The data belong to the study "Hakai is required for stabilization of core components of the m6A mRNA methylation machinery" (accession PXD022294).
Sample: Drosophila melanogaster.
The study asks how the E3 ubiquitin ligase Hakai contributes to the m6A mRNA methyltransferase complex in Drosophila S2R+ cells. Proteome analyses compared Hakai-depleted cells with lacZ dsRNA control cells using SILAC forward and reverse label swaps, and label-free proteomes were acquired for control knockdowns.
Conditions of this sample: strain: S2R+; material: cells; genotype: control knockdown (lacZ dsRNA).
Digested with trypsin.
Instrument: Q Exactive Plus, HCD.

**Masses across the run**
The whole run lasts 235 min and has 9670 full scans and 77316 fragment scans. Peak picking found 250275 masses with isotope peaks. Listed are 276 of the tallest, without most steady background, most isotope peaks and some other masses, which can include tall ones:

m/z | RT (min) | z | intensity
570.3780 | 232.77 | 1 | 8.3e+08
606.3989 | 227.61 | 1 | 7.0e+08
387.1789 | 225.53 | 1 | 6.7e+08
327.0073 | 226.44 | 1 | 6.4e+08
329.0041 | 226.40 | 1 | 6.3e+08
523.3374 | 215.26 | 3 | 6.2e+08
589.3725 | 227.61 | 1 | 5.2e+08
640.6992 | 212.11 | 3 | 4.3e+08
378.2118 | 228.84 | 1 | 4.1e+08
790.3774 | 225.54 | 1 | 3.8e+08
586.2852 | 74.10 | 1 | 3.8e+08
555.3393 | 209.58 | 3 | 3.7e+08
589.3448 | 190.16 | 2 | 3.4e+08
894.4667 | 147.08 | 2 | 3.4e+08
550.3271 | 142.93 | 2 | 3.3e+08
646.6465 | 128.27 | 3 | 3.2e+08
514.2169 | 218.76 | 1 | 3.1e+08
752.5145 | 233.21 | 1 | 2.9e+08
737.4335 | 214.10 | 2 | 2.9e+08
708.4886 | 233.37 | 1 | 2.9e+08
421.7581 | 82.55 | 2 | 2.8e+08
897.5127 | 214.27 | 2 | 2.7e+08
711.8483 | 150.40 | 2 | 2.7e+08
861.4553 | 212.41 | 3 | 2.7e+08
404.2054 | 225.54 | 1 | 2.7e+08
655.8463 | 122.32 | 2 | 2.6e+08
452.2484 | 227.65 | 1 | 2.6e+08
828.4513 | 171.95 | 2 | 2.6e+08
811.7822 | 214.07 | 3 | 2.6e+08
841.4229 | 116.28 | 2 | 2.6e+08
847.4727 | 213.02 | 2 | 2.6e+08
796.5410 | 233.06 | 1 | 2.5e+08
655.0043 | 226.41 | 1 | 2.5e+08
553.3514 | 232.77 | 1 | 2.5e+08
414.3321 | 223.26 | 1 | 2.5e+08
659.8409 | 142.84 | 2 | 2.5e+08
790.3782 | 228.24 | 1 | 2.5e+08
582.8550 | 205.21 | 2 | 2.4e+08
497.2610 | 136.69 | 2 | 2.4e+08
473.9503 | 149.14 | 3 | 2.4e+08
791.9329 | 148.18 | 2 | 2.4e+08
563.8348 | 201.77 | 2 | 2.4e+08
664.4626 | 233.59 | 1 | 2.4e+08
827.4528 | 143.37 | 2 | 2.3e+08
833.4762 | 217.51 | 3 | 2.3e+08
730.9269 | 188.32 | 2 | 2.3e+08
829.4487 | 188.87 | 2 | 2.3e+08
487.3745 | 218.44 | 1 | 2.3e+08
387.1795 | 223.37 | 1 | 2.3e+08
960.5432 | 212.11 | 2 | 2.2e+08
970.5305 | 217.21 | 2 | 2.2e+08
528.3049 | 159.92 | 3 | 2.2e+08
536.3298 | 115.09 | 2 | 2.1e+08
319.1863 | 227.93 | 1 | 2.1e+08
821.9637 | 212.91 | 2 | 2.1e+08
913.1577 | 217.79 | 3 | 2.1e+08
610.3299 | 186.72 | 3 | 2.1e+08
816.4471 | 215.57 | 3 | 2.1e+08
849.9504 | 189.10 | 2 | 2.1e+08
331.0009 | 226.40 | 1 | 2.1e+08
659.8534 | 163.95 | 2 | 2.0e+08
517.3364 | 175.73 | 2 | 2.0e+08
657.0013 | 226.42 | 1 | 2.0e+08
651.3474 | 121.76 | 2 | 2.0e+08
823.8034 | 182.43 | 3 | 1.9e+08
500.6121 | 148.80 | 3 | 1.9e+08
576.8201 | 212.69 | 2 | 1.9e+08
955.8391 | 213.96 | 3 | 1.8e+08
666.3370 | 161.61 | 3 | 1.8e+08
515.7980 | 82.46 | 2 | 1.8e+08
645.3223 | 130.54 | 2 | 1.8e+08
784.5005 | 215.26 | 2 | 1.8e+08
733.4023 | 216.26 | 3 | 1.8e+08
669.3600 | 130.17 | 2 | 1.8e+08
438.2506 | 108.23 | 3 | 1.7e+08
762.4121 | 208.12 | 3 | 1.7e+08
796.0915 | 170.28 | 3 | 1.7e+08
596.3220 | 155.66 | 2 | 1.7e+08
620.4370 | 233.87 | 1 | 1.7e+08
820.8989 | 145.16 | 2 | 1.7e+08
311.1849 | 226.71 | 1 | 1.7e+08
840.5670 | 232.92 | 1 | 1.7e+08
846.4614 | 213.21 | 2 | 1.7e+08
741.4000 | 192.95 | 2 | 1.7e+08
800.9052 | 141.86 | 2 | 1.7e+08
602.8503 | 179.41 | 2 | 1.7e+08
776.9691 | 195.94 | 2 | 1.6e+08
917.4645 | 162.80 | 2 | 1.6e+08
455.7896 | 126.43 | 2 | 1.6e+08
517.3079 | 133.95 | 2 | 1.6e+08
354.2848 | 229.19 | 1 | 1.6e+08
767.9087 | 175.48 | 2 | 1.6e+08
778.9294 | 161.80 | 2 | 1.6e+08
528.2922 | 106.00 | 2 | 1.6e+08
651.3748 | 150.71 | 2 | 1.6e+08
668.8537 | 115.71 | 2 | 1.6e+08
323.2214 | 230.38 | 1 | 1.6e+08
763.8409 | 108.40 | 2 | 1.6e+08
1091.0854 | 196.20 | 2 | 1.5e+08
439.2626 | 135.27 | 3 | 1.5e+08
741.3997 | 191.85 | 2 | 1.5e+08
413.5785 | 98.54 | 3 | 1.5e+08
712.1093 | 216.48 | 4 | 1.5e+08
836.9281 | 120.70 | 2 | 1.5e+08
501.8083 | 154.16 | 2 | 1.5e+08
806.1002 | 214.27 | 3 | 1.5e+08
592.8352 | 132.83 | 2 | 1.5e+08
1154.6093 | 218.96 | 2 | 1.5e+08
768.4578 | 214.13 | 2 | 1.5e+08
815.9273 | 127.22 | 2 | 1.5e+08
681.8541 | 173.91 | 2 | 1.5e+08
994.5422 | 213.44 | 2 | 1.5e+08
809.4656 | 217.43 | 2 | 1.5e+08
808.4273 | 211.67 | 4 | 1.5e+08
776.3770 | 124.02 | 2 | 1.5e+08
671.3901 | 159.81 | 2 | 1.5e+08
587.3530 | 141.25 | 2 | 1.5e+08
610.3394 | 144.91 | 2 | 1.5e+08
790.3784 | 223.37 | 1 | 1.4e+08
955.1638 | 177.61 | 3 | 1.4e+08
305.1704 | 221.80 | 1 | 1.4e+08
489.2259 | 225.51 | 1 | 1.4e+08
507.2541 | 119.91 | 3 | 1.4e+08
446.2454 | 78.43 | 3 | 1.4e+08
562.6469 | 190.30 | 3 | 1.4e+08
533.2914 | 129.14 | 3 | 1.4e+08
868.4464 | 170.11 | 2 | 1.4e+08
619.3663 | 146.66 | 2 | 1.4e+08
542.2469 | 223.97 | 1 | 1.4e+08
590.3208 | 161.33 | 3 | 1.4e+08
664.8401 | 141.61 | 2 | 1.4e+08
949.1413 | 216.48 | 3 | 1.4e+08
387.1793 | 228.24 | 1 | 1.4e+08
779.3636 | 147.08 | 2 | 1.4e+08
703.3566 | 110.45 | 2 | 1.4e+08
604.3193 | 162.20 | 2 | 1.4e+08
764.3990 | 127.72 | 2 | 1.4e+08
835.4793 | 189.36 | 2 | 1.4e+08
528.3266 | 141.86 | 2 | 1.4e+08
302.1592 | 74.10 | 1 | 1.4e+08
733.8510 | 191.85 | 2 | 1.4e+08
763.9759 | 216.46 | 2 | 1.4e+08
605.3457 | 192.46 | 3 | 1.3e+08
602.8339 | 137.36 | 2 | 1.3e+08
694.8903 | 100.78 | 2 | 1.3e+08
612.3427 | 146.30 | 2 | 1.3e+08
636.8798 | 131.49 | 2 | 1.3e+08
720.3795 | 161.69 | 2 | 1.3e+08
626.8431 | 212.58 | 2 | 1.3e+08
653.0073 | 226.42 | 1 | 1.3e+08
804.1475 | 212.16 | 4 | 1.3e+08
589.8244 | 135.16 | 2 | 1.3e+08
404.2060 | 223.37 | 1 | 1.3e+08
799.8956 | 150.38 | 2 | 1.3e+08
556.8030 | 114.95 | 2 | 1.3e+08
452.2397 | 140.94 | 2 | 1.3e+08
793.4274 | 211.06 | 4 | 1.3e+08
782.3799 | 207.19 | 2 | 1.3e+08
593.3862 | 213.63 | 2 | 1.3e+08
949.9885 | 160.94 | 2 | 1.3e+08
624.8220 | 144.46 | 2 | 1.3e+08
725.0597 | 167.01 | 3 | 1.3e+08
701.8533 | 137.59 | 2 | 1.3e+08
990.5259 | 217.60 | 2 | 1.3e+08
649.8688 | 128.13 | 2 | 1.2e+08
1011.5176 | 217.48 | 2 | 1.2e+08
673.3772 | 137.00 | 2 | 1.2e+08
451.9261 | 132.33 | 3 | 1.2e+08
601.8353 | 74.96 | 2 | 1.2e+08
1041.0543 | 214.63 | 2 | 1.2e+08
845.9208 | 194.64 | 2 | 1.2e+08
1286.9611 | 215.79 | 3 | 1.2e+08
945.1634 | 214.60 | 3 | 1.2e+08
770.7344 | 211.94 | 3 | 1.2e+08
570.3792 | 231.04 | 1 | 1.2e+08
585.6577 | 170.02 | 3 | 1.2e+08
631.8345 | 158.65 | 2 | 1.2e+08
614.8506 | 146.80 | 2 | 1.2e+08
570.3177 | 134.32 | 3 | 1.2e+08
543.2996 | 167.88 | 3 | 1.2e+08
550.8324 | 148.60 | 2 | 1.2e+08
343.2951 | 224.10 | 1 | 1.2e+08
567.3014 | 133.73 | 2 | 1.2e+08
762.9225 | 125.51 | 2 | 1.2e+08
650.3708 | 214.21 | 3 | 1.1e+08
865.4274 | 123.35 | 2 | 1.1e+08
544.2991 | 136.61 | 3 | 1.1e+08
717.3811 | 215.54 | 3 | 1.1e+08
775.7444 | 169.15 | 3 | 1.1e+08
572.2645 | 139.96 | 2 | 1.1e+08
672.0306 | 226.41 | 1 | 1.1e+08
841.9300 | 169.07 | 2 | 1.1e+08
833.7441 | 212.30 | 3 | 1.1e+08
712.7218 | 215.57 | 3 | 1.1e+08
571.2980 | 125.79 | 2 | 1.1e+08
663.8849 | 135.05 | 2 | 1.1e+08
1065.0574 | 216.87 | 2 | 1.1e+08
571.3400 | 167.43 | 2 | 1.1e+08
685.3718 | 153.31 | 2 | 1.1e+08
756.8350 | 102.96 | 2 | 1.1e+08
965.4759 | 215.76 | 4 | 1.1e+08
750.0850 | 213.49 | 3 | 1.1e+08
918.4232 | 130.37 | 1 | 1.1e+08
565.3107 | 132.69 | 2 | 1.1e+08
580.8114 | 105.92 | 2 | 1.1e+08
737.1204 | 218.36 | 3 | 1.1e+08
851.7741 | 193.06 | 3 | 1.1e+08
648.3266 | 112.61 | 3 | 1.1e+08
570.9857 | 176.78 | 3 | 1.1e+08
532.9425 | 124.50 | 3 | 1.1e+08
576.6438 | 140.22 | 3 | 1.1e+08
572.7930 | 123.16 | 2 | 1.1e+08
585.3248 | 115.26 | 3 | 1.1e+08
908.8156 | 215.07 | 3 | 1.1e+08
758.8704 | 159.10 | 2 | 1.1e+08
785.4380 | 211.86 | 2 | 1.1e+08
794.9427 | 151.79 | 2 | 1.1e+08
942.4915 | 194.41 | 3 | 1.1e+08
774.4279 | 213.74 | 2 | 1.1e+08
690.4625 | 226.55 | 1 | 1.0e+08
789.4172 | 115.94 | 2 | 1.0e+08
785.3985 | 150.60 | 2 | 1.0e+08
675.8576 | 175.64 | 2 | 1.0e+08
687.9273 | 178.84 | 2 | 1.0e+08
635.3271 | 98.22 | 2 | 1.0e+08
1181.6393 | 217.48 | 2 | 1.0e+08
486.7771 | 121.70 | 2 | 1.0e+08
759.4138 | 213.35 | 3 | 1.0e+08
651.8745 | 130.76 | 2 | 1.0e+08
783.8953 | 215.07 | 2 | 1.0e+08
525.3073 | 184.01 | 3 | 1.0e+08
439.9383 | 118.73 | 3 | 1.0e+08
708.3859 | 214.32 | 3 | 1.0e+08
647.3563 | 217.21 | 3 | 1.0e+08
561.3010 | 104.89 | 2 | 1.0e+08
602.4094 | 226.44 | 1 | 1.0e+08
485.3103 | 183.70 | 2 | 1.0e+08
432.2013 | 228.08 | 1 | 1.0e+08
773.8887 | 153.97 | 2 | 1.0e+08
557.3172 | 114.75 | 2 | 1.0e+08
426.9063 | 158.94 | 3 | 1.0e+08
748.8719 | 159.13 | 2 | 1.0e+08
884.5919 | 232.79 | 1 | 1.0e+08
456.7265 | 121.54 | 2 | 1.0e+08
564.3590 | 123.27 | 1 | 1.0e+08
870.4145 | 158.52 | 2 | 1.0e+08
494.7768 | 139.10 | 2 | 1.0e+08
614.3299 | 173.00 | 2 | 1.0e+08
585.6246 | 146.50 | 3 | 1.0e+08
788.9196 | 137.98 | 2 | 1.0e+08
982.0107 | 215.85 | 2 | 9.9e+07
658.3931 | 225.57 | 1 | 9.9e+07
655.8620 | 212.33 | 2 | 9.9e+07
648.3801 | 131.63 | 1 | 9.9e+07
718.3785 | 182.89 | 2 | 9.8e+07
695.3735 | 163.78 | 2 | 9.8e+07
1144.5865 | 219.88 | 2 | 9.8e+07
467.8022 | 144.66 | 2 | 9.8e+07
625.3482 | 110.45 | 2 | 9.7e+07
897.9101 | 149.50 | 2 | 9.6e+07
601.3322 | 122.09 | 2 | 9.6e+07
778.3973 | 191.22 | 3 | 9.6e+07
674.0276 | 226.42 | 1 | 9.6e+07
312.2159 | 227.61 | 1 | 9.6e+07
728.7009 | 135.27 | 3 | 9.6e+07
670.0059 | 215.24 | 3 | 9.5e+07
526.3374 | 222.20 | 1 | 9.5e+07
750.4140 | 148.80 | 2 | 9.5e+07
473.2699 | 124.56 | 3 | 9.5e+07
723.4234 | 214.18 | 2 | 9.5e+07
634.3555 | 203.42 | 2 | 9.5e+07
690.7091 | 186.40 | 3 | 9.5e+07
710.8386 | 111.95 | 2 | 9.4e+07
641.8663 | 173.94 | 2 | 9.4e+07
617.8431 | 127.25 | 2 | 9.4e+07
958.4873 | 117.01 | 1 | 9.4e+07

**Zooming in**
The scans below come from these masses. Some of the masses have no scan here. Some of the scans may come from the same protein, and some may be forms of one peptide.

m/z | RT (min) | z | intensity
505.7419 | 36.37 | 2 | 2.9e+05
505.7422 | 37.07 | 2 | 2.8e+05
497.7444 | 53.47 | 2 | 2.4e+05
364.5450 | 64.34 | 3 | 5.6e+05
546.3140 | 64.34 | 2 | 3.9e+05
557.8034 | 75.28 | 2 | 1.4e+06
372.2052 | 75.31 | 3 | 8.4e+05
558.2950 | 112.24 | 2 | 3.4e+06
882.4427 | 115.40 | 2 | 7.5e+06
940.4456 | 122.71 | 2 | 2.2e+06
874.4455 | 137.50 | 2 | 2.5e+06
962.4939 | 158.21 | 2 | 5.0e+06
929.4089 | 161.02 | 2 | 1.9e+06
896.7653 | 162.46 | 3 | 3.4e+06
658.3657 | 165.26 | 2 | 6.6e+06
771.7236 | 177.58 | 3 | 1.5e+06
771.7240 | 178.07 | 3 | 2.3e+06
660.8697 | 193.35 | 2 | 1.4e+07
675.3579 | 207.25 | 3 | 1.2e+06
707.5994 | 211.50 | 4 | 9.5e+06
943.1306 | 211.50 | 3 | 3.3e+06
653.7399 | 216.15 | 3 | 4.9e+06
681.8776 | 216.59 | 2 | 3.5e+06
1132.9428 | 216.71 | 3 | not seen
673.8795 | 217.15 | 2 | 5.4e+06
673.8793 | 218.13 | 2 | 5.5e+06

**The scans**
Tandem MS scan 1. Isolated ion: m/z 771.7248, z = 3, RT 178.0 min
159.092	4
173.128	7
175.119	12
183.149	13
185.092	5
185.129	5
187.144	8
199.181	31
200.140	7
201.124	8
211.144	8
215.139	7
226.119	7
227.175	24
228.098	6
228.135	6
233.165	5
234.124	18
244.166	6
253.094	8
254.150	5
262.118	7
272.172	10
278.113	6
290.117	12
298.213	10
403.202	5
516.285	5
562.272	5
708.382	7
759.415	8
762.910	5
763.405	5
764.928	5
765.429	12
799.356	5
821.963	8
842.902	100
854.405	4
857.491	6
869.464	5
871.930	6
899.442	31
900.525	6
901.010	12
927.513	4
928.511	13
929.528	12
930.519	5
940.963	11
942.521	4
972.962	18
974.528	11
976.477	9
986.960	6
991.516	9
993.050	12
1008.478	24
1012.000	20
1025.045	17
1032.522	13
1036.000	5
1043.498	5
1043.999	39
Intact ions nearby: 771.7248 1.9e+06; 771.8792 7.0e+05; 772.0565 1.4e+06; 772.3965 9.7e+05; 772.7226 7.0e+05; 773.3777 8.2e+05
Best candidate: LLAAM[Oxidation]LPC[Nethylmaleimide]EAQLSLEERER
Match confidence: 0.90
From: 5'-3' exoribonuclease 1 (pcm, E1JJR3)
Annotation:
- int(LS-CO), 173.128
- y1, 175.119
- int(LP-CO), 183.149
- int(LA), 185.129
- a2, 199.181
- int(LS), 201.124
- int(LP), 211.144
- b2, 227.175
- int(AAM[Oxidation]), 290.117
- b3, 298.213
- int(LAAM[Oxidation]), 403.202
- b5, 516.285
- y13++, 842.902
- y14++, 899.442
- y15-CH4SO++, 940.963
- y15++, 972.962
- y16-CH4SO++, 976.477
- y16++, 1008.478
- y17-CH4SO++, 1012.000
- y17++, 1043.999

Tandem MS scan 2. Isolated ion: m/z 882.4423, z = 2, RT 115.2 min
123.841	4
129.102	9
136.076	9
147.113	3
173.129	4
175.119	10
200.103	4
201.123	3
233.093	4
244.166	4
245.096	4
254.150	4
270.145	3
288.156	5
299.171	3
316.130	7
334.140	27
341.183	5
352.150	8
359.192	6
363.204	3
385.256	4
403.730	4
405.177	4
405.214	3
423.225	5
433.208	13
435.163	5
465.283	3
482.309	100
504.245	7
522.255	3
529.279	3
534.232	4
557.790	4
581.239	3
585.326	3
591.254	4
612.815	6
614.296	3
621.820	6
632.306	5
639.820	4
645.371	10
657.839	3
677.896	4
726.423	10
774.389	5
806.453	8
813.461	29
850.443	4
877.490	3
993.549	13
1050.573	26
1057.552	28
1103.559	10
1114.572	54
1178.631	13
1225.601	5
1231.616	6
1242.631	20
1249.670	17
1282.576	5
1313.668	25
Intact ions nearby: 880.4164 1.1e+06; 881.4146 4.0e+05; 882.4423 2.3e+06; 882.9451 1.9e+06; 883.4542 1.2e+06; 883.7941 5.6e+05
Best candidate: YSTVAQGPM[Oxidation]PAYPPLR
Match confidence: 0.99
From: 5'-3' exoribonuclease 1 (pcm, E1JJR3)
Annotation:
- Y immonium, 136.076
- int(TV-CO), 173.129
- y1, 175.119
- int(AQ), 200.103
- int(TV), 201.123
- b2-H2O, 233.093
- int(PM[Oxidation]), 245.096
- int(STV-H2O), 270.145
- int(STV), 288.156
- int(VAQ), 299.171
- b3-H2O, 334.140
- b3, 352.150
- int(STVA), 359.192
- y3, 385.256
- b4-H2O, 433.208
- y4-NH3, 465.283
- y4, 482.309
- b5-H2O, 504.245
- b5, 522.255
- y9++, 529.279
- y10++, 557.790
- y11++, 621.820
- b6-H2O, 632.306
- y5, 645.371
- y7, 813.461
- p-CH4SO++, 850.443
- y9-CH4SO, 993.549
- y10-CH4SO, 1050.573
- y9, 1057.552
- y10, 1114.572
- y11-CH4SO, 1178.631
- y11-NH3, 1225.601
- y11, 1242.631
- y12-CH4SO, 1249.670
- b12, 1282.576
- y12, 1313.668

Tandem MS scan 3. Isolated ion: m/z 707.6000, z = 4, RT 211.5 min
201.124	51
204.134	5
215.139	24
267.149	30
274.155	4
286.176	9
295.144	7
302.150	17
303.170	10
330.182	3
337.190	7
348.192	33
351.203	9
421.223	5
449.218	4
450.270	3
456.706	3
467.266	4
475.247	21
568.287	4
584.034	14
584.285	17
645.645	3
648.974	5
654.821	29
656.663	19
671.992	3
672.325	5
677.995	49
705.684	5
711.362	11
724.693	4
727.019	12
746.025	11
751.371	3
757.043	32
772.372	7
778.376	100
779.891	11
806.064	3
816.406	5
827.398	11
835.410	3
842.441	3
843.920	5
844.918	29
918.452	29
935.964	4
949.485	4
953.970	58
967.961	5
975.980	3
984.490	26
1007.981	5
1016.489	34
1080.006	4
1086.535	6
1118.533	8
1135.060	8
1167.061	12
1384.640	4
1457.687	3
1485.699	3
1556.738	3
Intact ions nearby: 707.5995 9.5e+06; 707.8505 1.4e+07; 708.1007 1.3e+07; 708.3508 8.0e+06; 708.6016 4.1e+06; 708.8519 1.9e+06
Best candidate: TVFFPGFPTM[Oxidation]QHLPFDFELRNDR
Match confidence: 0.99
From: 5'-3' exoribonuclease 1 (pcm, E1JJR3)
Annotation:
- b2, 201.124
- int(FF-CO), 267.149
- int(FF), 295.144
- int(FPG), 302.150
- b3-H2O, 330.182
- y5++, 337.190
- b3, 348.192
- int(FFPG), 449.218
- y7++, 475.247
- y15+++, 645.645
- y10++, 654.821
- y16+++, 677.995
- y11++, 711.362
- y17+++, 727.019
- y18+++, 746.025
- b13-H2O++, 751.371
- y19+++, 778.376
- y12++, 779.891
- y20+++, 827.398
- y13-NH3++, 835.410
- y13++, 843.920
- y15-CH4SO++, 935.964
- y7, 949.485
- y15++, 967.961
- y16-CH4SO++, 984.490
- y16-NH3++, 1007.981
- y16++, 1016.489
- y18-CH4SO++, 1086.535
- y18++, 1118.533
- y19-CH4SO++, 1135.060
- y19++, 1167.061

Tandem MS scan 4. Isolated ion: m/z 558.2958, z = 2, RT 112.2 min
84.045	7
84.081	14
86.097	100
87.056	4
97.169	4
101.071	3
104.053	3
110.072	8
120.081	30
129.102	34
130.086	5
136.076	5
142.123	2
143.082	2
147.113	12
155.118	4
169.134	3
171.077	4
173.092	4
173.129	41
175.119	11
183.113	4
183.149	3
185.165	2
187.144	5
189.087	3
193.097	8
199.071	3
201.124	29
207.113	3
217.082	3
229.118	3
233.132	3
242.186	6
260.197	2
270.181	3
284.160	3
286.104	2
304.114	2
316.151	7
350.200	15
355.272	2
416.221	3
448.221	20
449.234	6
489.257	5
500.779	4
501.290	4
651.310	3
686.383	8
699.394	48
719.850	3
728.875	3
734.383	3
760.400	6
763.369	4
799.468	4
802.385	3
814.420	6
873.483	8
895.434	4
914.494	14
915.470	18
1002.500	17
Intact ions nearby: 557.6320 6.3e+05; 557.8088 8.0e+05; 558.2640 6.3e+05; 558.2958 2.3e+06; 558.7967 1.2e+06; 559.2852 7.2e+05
Best candidate: ISTDPLWQR
Match confidence: 0.99
From: 5'-3' exoribonuclease 1 (pcm, E1JJR3)
Annotation:
- Q-NH3 immonium, 84.045
- L/I immonium, 86.097
- Q immonium, 101.071
- int(ST-H2O), 171.077
- a2, 173.129
- y1, 175.119
- b2-H2O, 183.113
- int(ST), 189.087
- int(TD-H2O), 199.071
- b2, 201.124
- int(TD), 217.082
- b3-H2O, 284.160
- int(STD-H2O), 286.104
- int(STD), 304.114
- y5++, 350.200
- y7-H2O++, 449.234
- y3, 489.257
- y5, 699.394
- y6, 814.420
- y7, 915.470
- y8, 1002.500

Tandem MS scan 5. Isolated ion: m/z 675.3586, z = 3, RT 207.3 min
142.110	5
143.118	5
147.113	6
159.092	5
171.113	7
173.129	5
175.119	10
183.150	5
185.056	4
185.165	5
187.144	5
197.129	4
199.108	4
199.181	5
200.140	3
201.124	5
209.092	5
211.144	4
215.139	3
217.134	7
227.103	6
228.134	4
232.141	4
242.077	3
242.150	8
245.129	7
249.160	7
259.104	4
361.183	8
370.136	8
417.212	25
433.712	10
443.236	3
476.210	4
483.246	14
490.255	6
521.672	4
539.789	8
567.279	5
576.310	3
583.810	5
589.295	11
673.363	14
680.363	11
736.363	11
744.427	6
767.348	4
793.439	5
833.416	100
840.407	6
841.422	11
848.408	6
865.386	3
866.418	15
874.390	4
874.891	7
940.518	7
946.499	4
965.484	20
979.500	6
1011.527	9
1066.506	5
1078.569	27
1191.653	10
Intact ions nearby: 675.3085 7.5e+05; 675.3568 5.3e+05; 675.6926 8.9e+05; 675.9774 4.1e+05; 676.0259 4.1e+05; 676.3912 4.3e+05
Best candidate: KHDWEAVVLIPFIDEGR
Match confidence: 0.99
From: 5'-3' exoribonuclease 1 (pcm, E1JJR3)
Annotation:
- int(AV-CO), 143.118
- W immonium, 159.092
- int(AV), 171.113
- y1, 175.119
- int(IP-CO), 183.150
- int(IP), 211.144
- int(PF-CO), 217.134
- y2, 232.141
- int(PF), 245.129
- y3, 361.183
- y7++, 417.212
- b7++, 433.712
- y4, 476.210
- b8++, 483.246
- b9++, 539.789
- y5, 589.295
- y6, 736.363
- b6, 767.348
- y7, 833.416
- b7-H2O, 848.408
- b7, 866.418
- y8, 946.499
- b8, 965.484
- b9, 1078.569
- b10, 1191.653

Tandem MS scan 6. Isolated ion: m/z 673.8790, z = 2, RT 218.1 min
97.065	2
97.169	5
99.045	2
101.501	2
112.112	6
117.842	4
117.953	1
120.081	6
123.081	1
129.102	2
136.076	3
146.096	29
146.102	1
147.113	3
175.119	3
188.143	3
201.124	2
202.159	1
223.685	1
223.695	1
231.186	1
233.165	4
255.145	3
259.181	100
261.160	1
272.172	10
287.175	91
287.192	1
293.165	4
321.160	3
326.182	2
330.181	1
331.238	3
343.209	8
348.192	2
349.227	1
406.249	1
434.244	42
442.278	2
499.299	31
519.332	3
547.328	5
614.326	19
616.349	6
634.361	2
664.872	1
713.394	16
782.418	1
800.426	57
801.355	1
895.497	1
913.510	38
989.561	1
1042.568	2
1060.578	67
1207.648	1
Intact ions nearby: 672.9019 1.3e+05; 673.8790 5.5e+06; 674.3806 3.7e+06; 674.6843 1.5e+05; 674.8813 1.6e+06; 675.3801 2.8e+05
Best candidate: [Delta:H(2)C(2)]-LFFLSVDGVAPR
Match confidence: 0.85
From: 5'-3' exoribonuclease 1 (pcm, E1JJR3)
Annotation:
- a1, 112.112
- F immonium, 120.081
- y1, 175.119
- int(LS), 201.124
- int(FL-CO), 233.165
- y2-NH3, 255.145
- a2, 259.181
- int(FL), 261.160
- y2, 272.172
- b2, 287.175
- y3-NH3, 326.182
- y3, 343.209
- y7-H2O++, 348.192
- a3, 406.249
- b3, 434.244
- y4, 442.278
- y5, 499.299
- a4, 519.332
- b4, 547.328
- y6, 614.326
- b5-H2O, 616.349
- b5, 634.361
- p-H2O++, 664.872
- y7, 713.394
- y8-H2O, 782.418
- y8, 800.426
- y9-H2O, 895.497
- y9, 913.510
- y10-H2O, 1042.568
- y10, 1060.578
- y11, 1207.648

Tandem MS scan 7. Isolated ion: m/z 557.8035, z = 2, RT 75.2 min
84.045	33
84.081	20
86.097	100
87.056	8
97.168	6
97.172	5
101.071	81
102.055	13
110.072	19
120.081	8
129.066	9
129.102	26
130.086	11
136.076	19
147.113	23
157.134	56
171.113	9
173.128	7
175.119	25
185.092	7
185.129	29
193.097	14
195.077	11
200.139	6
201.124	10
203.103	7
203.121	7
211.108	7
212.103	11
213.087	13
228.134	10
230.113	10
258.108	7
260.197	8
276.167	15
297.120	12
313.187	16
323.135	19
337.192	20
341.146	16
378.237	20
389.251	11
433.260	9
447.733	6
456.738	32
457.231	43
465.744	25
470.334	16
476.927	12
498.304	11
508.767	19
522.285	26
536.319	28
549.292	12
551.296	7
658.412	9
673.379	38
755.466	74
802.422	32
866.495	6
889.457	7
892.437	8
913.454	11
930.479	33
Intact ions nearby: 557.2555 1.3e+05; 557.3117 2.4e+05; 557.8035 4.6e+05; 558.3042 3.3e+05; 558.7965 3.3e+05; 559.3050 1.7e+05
Best candidate: ALQEHFITR
Match confidence: 0.99
From: a variant or close relative of 5'-3' exoribonuclease 1 (pcm, E1JJR3)
Annotation:
- E-H2O immonium, 84.045
- L/I immonium, 86.097
- Q immonium, 101.071
- E immonium, 102.055
- H immonium, 110.072
- F immonium, 120.081
- a2, 157.134
- y1, 175.119
- b2, 185.129
- int(QE-CO), 230.113
- int(QE), 258.108
- y2, 276.167
- b3, 313.187
- y5++, 337.192
- y3, 389.251
- y7-H2O++, 456.738
- y7-NH3++, 457.231
- y7++, 465.744
- y8++, 522.285
- y4, 536.319
- p-NH3++, 549.292
- y5, 673.379
- y6, 802.422
- y7-NH3, 913.454
- y7, 930.479

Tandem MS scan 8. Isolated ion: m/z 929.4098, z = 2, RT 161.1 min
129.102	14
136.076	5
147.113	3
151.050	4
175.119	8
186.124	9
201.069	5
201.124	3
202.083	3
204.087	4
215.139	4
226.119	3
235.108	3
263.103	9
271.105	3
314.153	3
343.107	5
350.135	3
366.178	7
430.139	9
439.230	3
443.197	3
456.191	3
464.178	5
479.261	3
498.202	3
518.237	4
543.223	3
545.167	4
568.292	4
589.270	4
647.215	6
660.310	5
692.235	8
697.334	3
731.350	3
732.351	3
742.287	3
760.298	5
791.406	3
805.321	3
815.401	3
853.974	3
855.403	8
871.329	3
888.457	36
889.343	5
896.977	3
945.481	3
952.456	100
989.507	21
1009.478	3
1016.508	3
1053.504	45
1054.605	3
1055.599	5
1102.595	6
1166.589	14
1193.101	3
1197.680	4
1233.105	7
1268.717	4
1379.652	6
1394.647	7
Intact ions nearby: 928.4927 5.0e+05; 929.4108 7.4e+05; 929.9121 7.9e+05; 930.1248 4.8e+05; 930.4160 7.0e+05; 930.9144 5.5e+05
Best candidate: FDSNC[Nethylmaleimide]ITPGTEFM[Oxidation]VR
Match confidence: 0.99
From: 5'-3' exoribonuclease 1 (pcm, E1JJR3)
Annotation:
- y1, 175.119
- int(SN), 202.083
- int(IT), 215.139
- a2, 235.108
- b2, 263.103
- int(NC[Nethylmaleimide]), 343.107
- b3, 350.135
- int(SNC[Nethylmaleimide]), 430.139
- int(C[Nethylmaleimide]IT), 443.197
- int(NC[Nethylmaleimide]I), 456.191
- b4, 464.178
- int(SNC[Nethylmaleimide]I), 543.223
- int(DSNC[Nethylmaleimide]), 545.167
- y4, 568.292
- b5, 692.235
- y5, 697.334
- y7-CH4SO, 791.406
- b6, 805.321
- y7, 855.403
- y8-CH4SO, 888.457
- b7-NH3, 889.343
- y8, 952.456
- y9-CH4SO, 989.507
- y9, 1053.504
- y10-CH4SO, 1102.595
- y10, 1166.589
- y11, 1394.647
Further peaks fit a co-eluting peptide: VEHISEFELTSYTFR (2+), giving b3 366.178, b4 479.261, y8 1016.508, y11 1379.652

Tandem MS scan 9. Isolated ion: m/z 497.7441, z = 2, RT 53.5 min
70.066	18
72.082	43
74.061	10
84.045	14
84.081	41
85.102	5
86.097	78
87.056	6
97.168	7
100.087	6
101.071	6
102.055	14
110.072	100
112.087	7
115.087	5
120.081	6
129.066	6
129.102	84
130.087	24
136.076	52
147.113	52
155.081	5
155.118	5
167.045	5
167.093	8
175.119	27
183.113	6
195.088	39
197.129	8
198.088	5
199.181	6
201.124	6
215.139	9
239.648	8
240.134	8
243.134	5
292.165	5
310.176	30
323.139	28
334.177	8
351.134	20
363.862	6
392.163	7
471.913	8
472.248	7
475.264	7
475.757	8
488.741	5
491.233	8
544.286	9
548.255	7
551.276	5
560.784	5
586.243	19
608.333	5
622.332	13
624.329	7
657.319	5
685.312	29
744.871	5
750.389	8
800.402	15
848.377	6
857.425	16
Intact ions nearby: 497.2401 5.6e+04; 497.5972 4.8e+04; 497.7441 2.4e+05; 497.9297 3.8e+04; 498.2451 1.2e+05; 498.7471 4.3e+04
Best candidate: HGPMYVYK
Match confidence: 0.99
From: 5'-3' exoribonuclease 1 (pcm, E1JJR3)
Annotation:
- P immonium, 70.066
- V immonium, 72.082
- K-NH3 immonium, 84.081
- H immonium, 110.072
- y1-H2O, 129.102
- y1-NH3, 130.087
- Y immonium, 136.076
- y1, 147.113
- int(GP), 155.081
- a2, 167.093
- b2, 195.088
- y2-H2O, 292.165
- y2, 310.176
- int(PMY), 392.163
- p-H2O++, 488.741
- int(PMYV), 491.233
- b5, 586.243
- a6, 657.319
- b6, 685.312
- y6, 800.402
- b7, 848.377
- y7, 857.425

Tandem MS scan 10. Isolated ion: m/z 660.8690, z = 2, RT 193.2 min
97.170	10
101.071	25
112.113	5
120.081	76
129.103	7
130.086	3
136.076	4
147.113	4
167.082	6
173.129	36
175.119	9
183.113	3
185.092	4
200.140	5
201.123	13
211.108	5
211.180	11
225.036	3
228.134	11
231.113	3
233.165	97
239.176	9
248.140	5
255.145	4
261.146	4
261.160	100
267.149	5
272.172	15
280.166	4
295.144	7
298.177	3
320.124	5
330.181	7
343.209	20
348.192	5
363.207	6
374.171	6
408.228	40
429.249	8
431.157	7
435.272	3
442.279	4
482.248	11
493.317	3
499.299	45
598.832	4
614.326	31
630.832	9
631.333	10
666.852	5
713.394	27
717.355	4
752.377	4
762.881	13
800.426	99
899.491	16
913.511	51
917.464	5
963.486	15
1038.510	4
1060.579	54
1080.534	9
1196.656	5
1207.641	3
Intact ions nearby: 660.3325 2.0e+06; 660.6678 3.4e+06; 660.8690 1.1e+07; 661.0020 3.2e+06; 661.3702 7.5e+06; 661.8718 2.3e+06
Against scan 6, this peptide measures about 26.02 Da lighter. Shared peaks include scan 6's y4, y5, y6, y7, y8, y9, y10 and y11. Shifted by that mass: that scan's b2 to 261.160, b3 to 408.228.
Best candidate: LFFLSVDGVAPR
Match confidence: 0.99
From: 5'-3' exoribonuclease 1 (pcm, E1JJR3)
Annotation:
- F immonium, 120.081
- int(LS-CO), 173.129
- y1, 175.119
- int(LS-H2O), 183.113
- int(LS), 201.123
- int(GVA), 228.134
- a2, 233.165
- y2-NH3, 255.145
- b2, 261.160
- int(FF-CO), 267.149
- y2, 272.172
- int(FF), 295.144
- y3, 343.209
- y7-H2O++, 348.192
- b3, 408.228
- y4, 442.279
- y5, 499.299
- y6, 614.326
- y7, 713.394
- y8, 800.426
- y9, 913.511
- y10, 1060.579
- y11, 1207.641

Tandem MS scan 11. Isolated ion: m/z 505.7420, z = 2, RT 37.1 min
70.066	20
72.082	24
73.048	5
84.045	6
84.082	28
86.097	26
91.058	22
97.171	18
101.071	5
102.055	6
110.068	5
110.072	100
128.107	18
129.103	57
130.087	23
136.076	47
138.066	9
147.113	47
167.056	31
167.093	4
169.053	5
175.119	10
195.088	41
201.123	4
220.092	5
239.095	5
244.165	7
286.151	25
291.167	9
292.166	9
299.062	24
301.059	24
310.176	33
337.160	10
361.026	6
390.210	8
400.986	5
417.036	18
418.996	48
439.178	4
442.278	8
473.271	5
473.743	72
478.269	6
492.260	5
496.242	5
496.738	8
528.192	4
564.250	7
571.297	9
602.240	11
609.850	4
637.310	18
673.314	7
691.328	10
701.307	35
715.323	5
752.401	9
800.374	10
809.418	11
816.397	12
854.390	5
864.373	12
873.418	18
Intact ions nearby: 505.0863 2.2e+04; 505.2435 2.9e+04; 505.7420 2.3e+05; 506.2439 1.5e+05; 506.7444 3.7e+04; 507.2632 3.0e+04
Relative to scan 9, the neutral mass is about 16.00 Da heavier. Shared peaks include scan 9's b2, y1 and y2. Moved by the same mass: that scan's b5 to 602.240, b6 to 701.307, b7 to 864.373, y6 to 816.397, y7 to 873.418.
Best candidate: HGPM[Oxidation]YVYK
Match confidence: 0.99
From: 5'-3' exoribonuclease 1 (pcm, E1JJR3)
Annotation:
- P immonium, 70.066
- V immonium, 72.082
- K-NH3 immonium, 84.082
- H immonium, 110.072
- y1-H2O, 129.103
- y1-NH3, 130.087
- Y immonium, 136.076
- y1, 147.113
- a2, 167.093
- b2, 195.088
- b4++, 220.092
- y2-H2O, 292.166
- y2, 310.176
- b4, 439.178
- p-CH4SO++, 473.743
- p-H2O++, 496.738
- b5, 602.240
- b6-CH4SO, 637.310
- a6, 673.314
- b6, 701.307
- y6-CH4SO, 752.401
- b7-CH4SO, 800.374
- y7-CH4SO, 809.418
- y6, 816.397
- b7, 864.373
- y7, 873.418

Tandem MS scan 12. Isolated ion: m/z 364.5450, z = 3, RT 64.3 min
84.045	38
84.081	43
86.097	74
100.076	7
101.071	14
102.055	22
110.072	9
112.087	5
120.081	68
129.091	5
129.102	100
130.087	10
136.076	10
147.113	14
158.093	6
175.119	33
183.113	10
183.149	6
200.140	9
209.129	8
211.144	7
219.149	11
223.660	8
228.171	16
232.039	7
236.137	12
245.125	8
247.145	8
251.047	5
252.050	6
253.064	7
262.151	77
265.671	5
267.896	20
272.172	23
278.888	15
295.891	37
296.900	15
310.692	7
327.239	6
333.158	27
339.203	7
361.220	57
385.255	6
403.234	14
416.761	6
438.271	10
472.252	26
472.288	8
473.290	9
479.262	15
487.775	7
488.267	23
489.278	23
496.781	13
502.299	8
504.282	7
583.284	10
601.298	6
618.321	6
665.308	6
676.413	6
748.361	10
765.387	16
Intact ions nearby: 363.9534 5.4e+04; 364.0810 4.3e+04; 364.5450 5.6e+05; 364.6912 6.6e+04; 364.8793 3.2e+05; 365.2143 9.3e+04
Best candidate: VKVFEQVSR
Match confidence: 0.99
From: 5'-3' exoribonuclease 1 (pcm, E1JJR3)
Annotation:
- E-H2O immonium, 84.045
- K-NH3 immonium, 84.081
- Q immonium, 101.071
- E immonium, 102.055
- R-NH3 immonium, 112.087
- F immonium, 120.081
- y1-NH3, 158.093
- y1, 175.119
- b2-NH3, 211.144
- b2, 228.171
- y4-H2O++, 236.137
- y2-NH3, 245.125
- y2, 262.151
- b3, 327.239
- y3, 361.220
- y4-NH3, 472.252
- y8-H2O++, 487.775
- y8-NH3++, 488.267
- y4, 489.278
- y8++, 496.781
- int(KVFE), 504.282
- y5-NH3, 601.298
- y5, 618.321
- y6-NH3, 748.361
- y6, 765.387

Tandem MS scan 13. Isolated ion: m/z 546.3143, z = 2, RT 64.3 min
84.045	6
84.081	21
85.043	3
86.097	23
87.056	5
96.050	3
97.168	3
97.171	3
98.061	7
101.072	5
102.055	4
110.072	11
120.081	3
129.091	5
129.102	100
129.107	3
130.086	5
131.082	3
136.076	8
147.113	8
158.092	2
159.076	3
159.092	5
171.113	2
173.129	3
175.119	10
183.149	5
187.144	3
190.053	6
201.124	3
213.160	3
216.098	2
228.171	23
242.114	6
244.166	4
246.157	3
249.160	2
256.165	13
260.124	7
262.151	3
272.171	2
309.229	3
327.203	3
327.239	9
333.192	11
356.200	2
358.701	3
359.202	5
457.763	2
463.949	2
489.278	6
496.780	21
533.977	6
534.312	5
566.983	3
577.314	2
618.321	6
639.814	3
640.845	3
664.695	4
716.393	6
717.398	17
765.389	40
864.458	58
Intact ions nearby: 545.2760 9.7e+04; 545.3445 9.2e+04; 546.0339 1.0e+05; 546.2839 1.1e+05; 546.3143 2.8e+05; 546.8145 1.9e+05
Same neutral mass as scan 12, at another charge and at about the same time. Shared peaks include scan 12's b2, b3, y1, y2, y4, y5, y6 and y8++.
Best candidate: VKVFEQVSR
Match confidence: 0.99
From: 5'-3' exoribonuclease 1 (pcm, E1JJR3)
Annotation:
- E-H2O immonium, 84.045
- K-NH3 immonium, 84.081
- Q immonium, 101.072
- E immonium, 102.055
- F immonium, 120.081
- y1-NH3, 158.092
- y1, 175.119
- b2, 228.171
- y2, 262.151
- b3-H2O, 309.229
- b3, 327.239
- y4, 489.278
- y8++, 496.780
- y5, 618.321
- y6, 765.389
- y7, 864.458

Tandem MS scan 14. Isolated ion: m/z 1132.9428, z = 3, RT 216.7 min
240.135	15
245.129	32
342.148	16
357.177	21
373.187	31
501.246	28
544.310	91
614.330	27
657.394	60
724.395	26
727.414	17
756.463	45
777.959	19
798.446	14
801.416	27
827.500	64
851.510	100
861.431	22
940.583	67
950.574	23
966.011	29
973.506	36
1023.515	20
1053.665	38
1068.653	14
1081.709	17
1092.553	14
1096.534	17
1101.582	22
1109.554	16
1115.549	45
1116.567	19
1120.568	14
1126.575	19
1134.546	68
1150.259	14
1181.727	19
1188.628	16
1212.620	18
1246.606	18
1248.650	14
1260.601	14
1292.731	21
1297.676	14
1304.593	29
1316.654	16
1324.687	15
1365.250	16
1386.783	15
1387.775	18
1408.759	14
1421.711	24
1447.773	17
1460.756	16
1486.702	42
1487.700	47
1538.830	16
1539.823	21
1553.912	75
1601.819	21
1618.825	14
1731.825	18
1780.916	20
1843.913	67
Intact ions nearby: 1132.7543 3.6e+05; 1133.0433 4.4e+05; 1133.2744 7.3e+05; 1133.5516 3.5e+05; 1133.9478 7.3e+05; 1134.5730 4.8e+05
Best candidate: NIEQVEIAFHM[Oxidation]GTPFLPFQQLLAVLPAASAK
Match confidence: 0.90
From: 5'-3' exoribonuclease 1 (pcm, E1JJR3)
Annotation:
- int(PAA), 240.135
- b3, 357.177
- int(PFQ), 373.187
- int(PFQQ), 501.246
- y6, 544.310
- int(PFQQL), 614.330
- y7, 657.394
- int(PFQQLL), 727.414
- y8, 756.463
- y9, 827.500
- y10, 940.583
- y11, 1053.665
- y12, 1181.727
- b13, 1486.702
- b13 13C, 1487.700
- y15, 1553.912
- b16, 1843.913

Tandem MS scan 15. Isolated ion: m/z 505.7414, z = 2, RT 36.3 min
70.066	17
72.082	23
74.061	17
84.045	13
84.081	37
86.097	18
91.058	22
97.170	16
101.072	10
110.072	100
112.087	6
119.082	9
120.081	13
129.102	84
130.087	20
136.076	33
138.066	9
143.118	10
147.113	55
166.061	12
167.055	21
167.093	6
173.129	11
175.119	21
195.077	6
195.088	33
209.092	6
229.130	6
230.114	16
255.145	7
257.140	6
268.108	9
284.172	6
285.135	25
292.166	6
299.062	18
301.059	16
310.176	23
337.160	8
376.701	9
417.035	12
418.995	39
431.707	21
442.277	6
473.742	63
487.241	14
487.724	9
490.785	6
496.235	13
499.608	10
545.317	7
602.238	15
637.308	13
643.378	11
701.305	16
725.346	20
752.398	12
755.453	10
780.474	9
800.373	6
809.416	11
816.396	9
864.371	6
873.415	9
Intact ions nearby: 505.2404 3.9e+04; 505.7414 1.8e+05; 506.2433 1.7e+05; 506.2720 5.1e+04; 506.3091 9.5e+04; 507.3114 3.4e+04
The same precursor as scan 11. The peaks in common include scan 11's b2, b5, b6, b7, y1, y2, y6 and y7.
Best candidate: HGPM[Oxidation]YVYK
Match confidence: 0.99
From: 5'-3' exoribonuclease 1 (pcm, E1JJR3)
Annotation:
- P immonium, 70.066
- V immonium, 72.082
- K-NH3 immonium, 84.081
- H immonium, 110.072
- y1-H2O, 129.102
- y1-NH3, 130.087
- Y immonium, 136.076
- y1, 147.113
- a2, 167.093
- b2, 195.088
- y2-H2O, 292.166
- y2, 310.176
- p-CH4SO++, 473.742
- b5, 602.238
- b6-CH4SO, 637.308
- b6, 701.305
- y6-CH4SO, 752.398
- b7-CH4SO, 800.373
- y7-CH4SO, 809.416
- y6, 816.396
- b7, 864.371
- y7, 873.415

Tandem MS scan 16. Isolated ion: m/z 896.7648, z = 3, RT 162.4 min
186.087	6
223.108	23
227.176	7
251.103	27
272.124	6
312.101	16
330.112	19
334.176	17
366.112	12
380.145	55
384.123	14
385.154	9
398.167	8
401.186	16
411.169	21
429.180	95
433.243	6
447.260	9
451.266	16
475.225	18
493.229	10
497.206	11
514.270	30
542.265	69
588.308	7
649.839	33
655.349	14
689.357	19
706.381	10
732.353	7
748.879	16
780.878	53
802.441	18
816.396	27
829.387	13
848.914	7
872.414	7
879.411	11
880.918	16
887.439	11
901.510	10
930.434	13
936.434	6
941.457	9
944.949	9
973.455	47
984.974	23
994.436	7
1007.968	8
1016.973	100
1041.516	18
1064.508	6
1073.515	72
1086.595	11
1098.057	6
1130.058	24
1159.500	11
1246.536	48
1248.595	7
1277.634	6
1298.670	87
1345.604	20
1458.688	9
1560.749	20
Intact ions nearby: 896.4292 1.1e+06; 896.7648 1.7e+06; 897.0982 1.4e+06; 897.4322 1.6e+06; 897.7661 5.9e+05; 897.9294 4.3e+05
Best candidate: C[Nethylmaleimide]TVILSGQEAPGEGEHKIM[Oxidation]DYIR picked at isotope +1
Match confidence: 0.98
From: 5'-3' exoribonuclease 1 (pcm, E1JJR3)
Annotation:
- int(GQ), 186.087
- int(IL), 227.176
- b2-H2O, 312.101
- b2, 330.112
- a3, 401.186
- b3-H2O, 411.169
- b3, 429.180
- y3, 451.266
- a4, 514.270
- b4, 542.265
- b5, 655.349
- y12++, 732.353
- y13-CH4SO++, 748.879
- y13++, 780.878
- y14++, 816.396
- y15-CH4SO++, 848.914
- y15++, 880.918
- y16-NH3++, 936.434
- y17-CH4SO++, 941.457
- y16++, 944.949
- y17++, 973.455
- y18-CH4SO++, 984.974
- y18-H2O++, 1007.968
- y18++, 1016.973
- y19-CH4SO++, 1041.516
- y19-H2O++, 1064.508
- y19++, 1073.515
- y20-CH4SO++, 1098.057
- y20++, 1130.058
- y10, 1277.634
- y13, 1560.749

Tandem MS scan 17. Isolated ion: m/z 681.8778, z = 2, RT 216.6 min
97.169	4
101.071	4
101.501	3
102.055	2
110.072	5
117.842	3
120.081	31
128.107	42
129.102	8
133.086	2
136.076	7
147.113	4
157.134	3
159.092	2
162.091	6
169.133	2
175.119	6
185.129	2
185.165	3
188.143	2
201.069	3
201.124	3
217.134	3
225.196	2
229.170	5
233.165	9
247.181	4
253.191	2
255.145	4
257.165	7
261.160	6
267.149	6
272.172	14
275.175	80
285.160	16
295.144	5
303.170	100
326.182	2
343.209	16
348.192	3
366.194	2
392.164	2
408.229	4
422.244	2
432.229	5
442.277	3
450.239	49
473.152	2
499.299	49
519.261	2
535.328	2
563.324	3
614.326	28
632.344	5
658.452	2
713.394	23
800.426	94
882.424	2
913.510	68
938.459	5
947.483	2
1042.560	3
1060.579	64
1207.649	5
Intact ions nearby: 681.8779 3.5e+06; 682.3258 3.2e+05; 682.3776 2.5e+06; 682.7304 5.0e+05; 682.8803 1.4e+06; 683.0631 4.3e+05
Compared with scan 10, this peptide measures about 42.02 Da heavier. The peaks in common include scan 10's y4, y5, y6, y7, y8, y9, y10 and y11. Moved by the same mass: scan 10's b2 to 303.170, b3 to 450.239.
Best candidate: [Acetyl]-LFFLSVDGVAPR
Match confidence: 0.80
From: 5'-3' exoribonuclease 1 (pcm, E1JJR3), if the peptide is right
Annotation:
- F immonium, 120.081
- a1, 128.107
- y1, 175.119
- int(LS), 201.124
- int(FL-CO), 233.165
- y2-NH3, 255.145
- int(FL), 261.160
- int(FF-CO), 267.149
- y2, 272.172
- a2, 275.175
- b2-H2O, 285.160
- int(FF), 295.144
- b2, 303.170
- y3-NH3, 326.182
- y3, 343.209
- y7-H2O++, 348.192
- int(FFL), 408.229
- a3, 422.244
- b3-H2O, 432.229
- y4, 442.277
- b3, 450.239
- y5, 499.299
- a4, 535.328
- b4, 563.324
- y6, 614.326
- b5-H2O, 632.344
- y7, 713.394
- y8, 800.426
- y9, 913.510
- y10-H2O, 1042.560
- y10, 1060.579
- y11, 1207.649

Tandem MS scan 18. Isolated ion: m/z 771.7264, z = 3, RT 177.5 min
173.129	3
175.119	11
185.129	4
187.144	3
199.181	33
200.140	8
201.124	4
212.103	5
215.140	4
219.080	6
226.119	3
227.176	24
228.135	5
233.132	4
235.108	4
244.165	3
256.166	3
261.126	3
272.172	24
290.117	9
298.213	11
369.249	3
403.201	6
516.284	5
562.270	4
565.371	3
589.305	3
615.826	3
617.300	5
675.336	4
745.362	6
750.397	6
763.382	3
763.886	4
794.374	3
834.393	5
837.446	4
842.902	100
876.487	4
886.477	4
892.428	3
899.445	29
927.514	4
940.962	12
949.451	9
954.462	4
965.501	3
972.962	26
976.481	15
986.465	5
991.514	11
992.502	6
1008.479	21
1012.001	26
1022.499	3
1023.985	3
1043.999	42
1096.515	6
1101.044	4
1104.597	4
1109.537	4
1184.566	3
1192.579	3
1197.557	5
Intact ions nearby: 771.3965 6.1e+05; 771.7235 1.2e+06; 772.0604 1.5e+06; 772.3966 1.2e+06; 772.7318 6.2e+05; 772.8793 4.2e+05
The same precursor as scan 1. Recurring here: scan 1's b3, b5, y1, y13++, y14++, y15++, y16++ and y17++.
Best candidate: LLAAM[Oxidation]LPC[Nethylmaleimide]EAQLSLEERER
Match confidence: 0.99
From: 5'-3' exoribonuclease 1 (pcm, E1JJR3)
Annotation:
- int(LS-CO), 173.129
- y1, 175.119
- int(LA), 185.129
- a2, 199.181
- int(LS), 201.124
- int(AM[Oxidation]), 219.080
- b2, 227.176
- int(M[Oxidation]L-CO), 233.132
- int(LAA), 256.166
- int(M[Oxidation]L), 261.126
- int(AAM[Oxidation]), 290.117
- b3, 298.213
- b4, 369.249
- int(LAAM[Oxidation]), 403.201
- b5, 516.284
- b6-CH4SO, 565.371
- y4, 589.305
- y10++, 615.826
- p-CH4SO+++, 750.397
- y12++, 794.374
- y13-NH3++, 834.393
- y13++, 842.902
- y14++, 899.445
- y15-CH4SO++, 940.962
- y15++, 972.962
- y16-CH4SO++, 976.481
- y16++, 1008.479
- y17-CH4SO++, 1012.001
- y17++, 1043.999

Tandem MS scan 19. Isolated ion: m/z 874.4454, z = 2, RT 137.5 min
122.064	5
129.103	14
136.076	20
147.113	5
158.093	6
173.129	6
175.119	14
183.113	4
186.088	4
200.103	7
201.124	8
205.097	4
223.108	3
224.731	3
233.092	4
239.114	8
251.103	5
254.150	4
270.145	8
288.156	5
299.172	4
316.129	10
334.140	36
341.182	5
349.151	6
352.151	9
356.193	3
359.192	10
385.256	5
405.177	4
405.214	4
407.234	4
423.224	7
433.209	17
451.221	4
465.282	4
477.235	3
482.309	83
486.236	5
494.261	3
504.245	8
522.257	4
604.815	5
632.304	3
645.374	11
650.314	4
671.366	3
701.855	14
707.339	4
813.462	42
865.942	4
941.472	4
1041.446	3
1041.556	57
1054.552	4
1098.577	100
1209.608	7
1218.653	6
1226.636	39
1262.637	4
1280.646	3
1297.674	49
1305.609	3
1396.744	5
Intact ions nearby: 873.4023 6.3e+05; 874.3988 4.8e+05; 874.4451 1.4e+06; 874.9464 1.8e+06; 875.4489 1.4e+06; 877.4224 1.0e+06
Relative to scan 2, the neutral mass is about 15.99 Da lighter. The peaks in common include that scan's b3, b5, y1, y3, y4, y5 and y7. Shifted by that mass: that scan's y9 to 1041.556, y10 to 1098.577, y11 to 1226.636, y12 to 1297.674.
Best candidate: YSTVAQGPMPAYPPLR
Match confidence: 0.99
From: 5'-3' exoribonuclease 1 (pcm, E1JJR3)
Annotation:
- Y immonium, 136.076
- y1-NH3, 158.093
- int(TV-CO), 173.129
- y1, 175.119
- int(TV-H2O), 183.113
- int(QG), 186.088
- int(AQ), 200.103
- int(TV), 201.124
- a2, 223.108
- b2-H2O, 233.092
- b2, 251.103
- int(STV-H2O), 270.145
- int(STV), 288.156
- int(VAQ), 299.172
- b3-H2O, 334.140
- b3, 352.151
- int(VAQG), 356.193
- int(STVA), 359.192
- y3, 385.256
- a4, 423.224
- b4-H2O, 433.209
- b4, 451.221
- y4-NH3, 465.282
- y4, 482.309
- a5, 494.261
- b5-H2O, 504.245
- b5, 522.257
- b6-H2O, 632.304
- y5, 645.374
- b6, 650.314
- b7, 707.339
- y7, 813.462
- y9, 1041.556
- y10, 1098.577
- y11-NH3, 1209.608
- y11, 1226.636
- y12-NH3, 1280.646
- y12, 1297.674
- y13, 1396.744

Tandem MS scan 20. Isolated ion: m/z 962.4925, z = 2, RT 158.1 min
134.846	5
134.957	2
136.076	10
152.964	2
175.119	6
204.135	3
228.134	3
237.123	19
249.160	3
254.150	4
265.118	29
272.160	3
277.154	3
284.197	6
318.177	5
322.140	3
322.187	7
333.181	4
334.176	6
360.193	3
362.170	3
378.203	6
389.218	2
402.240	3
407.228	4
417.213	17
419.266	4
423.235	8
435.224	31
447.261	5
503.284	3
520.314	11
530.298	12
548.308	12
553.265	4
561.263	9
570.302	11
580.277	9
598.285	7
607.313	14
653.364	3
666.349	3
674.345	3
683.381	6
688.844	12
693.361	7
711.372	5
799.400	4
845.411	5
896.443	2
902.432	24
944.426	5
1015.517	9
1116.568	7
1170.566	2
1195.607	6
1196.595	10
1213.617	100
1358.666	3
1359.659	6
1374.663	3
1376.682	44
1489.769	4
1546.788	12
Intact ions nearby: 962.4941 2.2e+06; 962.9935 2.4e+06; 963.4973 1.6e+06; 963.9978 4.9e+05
Best candidate: TYIGIYPTLGGNINENGK
Match confidence: 0.99
From: 5'-3' exoribonuclease 1 (pcm, E1JJR3)
Annotation:
- Y immonium, 136.076
- y2, 204.135
- int(NI), 228.134
- a2, 237.123
- int(YI-CO), 249.160
- int(TLG-H2O), 254.150
- b2, 265.118
- int(TLG), 272.160
- int(YI), 277.154
- int(IGI), 284.197
- y3, 318.177
- int(YIG), 334.176
- b3-H2O, 360.193
- int(YPT), 362.170
- b3, 378.203
- a4, 407.228
- b4-H2O, 417.213
- b4, 435.224
- int(YIGI), 447.261
- a5, 520.314
- b5-H2O, 530.298
- b5, 548.308
- y5, 561.263
- y12++, 607.313
- y6, 674.345
- a6, 683.381
- y13++, 688.844
- b6-H2O, 693.361
- b6, 711.372
- y8, 845.411
- y9, 902.432
- y10, 1015.517
- y11, 1116.568
- y12-H2O, 1195.607
- y12-NH3, 1196.595
- y12, 1213.617
- y13-H2O, 1358.666
- y13-NH3, 1359.659
- y13, 1376.682
- y14, 1489.769
- y15, 1546.788

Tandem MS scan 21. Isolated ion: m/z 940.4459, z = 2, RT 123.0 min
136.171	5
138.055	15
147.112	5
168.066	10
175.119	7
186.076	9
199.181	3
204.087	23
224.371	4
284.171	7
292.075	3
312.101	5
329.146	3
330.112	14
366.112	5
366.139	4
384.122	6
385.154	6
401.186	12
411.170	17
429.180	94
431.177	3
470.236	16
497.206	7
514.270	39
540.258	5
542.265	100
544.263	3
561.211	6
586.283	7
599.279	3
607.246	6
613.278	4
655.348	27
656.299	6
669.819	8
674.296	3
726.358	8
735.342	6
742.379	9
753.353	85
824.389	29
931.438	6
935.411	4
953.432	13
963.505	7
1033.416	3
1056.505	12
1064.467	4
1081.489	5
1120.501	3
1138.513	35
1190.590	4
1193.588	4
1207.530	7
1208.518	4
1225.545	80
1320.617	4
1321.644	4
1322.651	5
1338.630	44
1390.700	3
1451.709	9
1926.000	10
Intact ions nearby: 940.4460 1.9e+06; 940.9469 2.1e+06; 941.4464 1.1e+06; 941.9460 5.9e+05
Best candidate: C[Nethylmaleimide]TVILSGQEAPGEGEHK
Match confidence: 0.99
From: 5'-3' exoribonuclease 1 (pcm, E1JJR3)
Annotation:
- y1, 147.112
- y2, 284.171
- b2-H2O, 312.101
- int(QEA), 329.146
- b2, 330.112
- a3, 401.186
- b3-H2O, 411.170
- b3, 429.180
- y4, 470.236
- a4, 514.270
- b4, 542.265
- y5, 599.279
- int(PGEGEH), 607.246
- y12++, 613.278
- b5, 655.348
- y6, 656.299
- y13++, 669.819
- y14++, 726.358
- y7-H2O, 735.342
- b6, 742.379
- y7, 753.353
- y8, 824.389
- p-H2O++, 931.438
- y9, 953.432
- b9, 1056.505
- y10-NH3, 1064.467
- y10, 1081.489
- y11-H2O, 1120.501
- y11, 1138.513
- y12-H2O, 1207.530
- y12-NH3, 1208.518
- y12, 1225.545
- y13-H2O, 1320.617
- y13, 1338.630
- y14, 1451.709

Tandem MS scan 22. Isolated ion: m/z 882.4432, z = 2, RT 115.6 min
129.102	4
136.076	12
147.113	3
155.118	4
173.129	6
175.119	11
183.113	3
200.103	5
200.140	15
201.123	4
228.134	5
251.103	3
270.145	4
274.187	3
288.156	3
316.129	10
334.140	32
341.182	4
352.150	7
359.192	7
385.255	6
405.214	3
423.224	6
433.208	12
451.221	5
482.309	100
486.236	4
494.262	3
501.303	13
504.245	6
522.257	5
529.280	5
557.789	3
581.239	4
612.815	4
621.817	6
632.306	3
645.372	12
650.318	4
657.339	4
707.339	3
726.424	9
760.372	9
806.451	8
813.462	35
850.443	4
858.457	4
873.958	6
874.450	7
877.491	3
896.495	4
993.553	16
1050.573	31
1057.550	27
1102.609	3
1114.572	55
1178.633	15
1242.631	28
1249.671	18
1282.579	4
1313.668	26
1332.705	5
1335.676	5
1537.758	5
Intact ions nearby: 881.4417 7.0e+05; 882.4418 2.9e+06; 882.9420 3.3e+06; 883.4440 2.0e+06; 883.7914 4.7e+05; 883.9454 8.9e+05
Same precursor as scan 2 and at about the same time. Recurring here: scan 2's y7, y9, y9++, y10, y10++, y11, y11++ and y12.
Best candidate: YSTVAQGPM[Oxidation]PAYPPLR
Match confidence: 0.99
From: 5'-3' exoribonuclease 1 (pcm, E1JJR3)
Annotation:
- Y immonium, 136.076
- int(TV-CO), 173.129
- y1, 175.119
- int(TV-H2O), 183.113
- int(AQ), 200.103
- int(TV), 201.123
- b2, 251.103
- int(STV-H2O), 270.145
- int(STV), 288.156
- b3-H2O, 334.140
- b3, 352.150
- int(STVA), 359.192
- y3, 385.255
- a4, 423.224
- b4-H2O, 433.208
- b4, 451.221
- y4, 482.309
- a5, 494.262
- b5-H2O, 504.245
- b5, 522.257
- y9++, 529.280
- y10++, 557.789
- y11++, 621.817
- b6-H2O, 632.306
- y5, 645.372
- b6, 650.318
- y12++, 657.339
- b7, 707.339
- y7, 813.462
- p-CH4SO++, 850.443
- y8-CH4SO, 896.495
- y9-CH4SO, 993.553
- y10-CH4SO, 1050.573
- y9, 1057.550
- y10, 1114.572
- y11-CH4SO, 1178.633
- y11, 1242.631
- y12-CH4SO, 1249.671
- b12, 1282.579
- y12, 1313.668

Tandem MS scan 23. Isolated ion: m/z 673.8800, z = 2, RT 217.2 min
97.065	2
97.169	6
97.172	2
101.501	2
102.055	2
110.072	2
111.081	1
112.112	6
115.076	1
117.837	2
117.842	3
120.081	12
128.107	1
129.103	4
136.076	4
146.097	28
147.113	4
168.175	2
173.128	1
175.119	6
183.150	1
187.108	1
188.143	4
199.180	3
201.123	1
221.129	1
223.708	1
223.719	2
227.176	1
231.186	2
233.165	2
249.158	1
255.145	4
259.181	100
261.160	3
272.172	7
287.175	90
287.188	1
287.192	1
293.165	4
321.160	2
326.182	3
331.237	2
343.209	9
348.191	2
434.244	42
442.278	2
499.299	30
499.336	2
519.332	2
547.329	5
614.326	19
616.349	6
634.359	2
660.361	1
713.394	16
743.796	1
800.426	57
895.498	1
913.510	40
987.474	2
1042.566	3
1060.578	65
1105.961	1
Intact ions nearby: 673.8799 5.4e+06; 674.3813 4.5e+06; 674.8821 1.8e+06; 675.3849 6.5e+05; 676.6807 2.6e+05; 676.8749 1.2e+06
The same precursor as scan 6. Shared peaks include scan 6's y3, y4, y5, y6, y7, y8, y9 and y10.
Best candidate: [Delta:H(2)C(2)]-LFFLSVDGVAPR
Match confidence: 0.85
From: 5'-3' exoribonuclease 1 (pcm, E1JJR3)
Annotation:
- a1, 112.112
- F immonium, 120.081
- int(LS-CO), 173.128
- y1, 175.119
- int(SV), 187.108
- int(LS), 201.123
- int(FL-CO), 233.165
- y2-NH3, 255.145
- a2, 259.181
- int(FL), 261.160
- y2, 272.172
- b2, 287.175
- y3-NH3, 326.182
- y3, 343.209
- y7-H2O++, 348.191
- b3, 434.244
- y4, 442.278
- y5, 499.299
- a4, 519.332
- b4, 547.329
- y6, 614.326
- b5-H2O, 616.349
- b5, 634.359
- y7, 713.394
- y8, 800.426
- y9-H2O, 895.498
- y9, 913.510
- y10-H2O, 1042.566
- y10, 1060.578

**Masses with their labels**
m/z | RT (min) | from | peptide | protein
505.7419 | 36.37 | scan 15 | HGPM[Oxidation]YVYK | pcm
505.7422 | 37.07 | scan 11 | HGPM[Oxidation]YVYK | pcm
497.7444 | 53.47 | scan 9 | HGPMYVYK | pcm
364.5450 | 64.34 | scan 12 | VKVFEQVSR | pcm
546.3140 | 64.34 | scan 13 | VKVFEQVSR | pcm
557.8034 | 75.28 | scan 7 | ALQEHFITR | a variant or close relative of pcm
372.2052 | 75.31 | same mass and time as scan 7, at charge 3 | ALQEHFITR | a variant or close relative of pcm
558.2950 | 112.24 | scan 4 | ISTDPLWQR | pcm
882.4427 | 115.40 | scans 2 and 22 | YSTVAQGPM[Oxidation]PAYPPLR | pcm
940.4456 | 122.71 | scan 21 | C[Nethylmaleimide]TVILSGQEAPGEGEHK | pcm
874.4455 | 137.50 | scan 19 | YSTVAQGPMPAYPPLR | pcm
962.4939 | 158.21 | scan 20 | TYIGIYPTLGGNINENGK | pcm
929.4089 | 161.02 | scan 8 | FDSNC[Nethylmaleimide]ITPGTEFM[Oxidation]VR | pcm
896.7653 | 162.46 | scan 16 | C[Nethylmaleimide]TVILSGQEAPGEGEHKIM[Oxidation]DYIR picked at isotope +1 | pcm
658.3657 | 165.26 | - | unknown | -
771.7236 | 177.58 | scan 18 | LLAAM[Oxidation]LPC[Nethylmaleimide]EAQLSLEERER | pcm
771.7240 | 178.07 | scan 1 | LLAAM[Oxidation]LPC[Nethylmaleimide]EAQLSLEERER | pcm
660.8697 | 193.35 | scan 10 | LFFLSVDGVAPR | pcm
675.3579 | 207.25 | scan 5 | KHDWEAVVLIPFIDEGR | pcm
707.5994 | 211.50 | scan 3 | TVFFPGFPTM[Oxidation]QHLPFDFELRNDR | pcm
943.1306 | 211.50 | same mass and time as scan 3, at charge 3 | TVFFPGFPTM[Oxidation]QHLPFDFELRNDR | pcm
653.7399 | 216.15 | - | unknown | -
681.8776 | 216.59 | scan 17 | [Acetyl]-LFFLSVDGVAPR (uncertain) | pcm, if the peptide is right
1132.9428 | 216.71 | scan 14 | NIEQVEIAFHM[Oxidation]GTPFLPFQQLLAVLPAASAK | pcm
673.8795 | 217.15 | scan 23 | [Delta:H(2)C(2)]-LFFLSVDGVAPR | pcm
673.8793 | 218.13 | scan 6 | [Delta:H(2)C(2)]-LFFLSVDGVAPR | pcm

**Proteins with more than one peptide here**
- Scans 1, 2, 3, 4, 5, 6, 7, 8, 9, 10, 11, 12, 13, 14, 15, 16, 18, 19, 20, 21, 22 and 23: 14 peptides of 5'-3' exoribonuclease 1 (pcm, E1JJR3) or of its close relatives. Scan 17 may belong here too.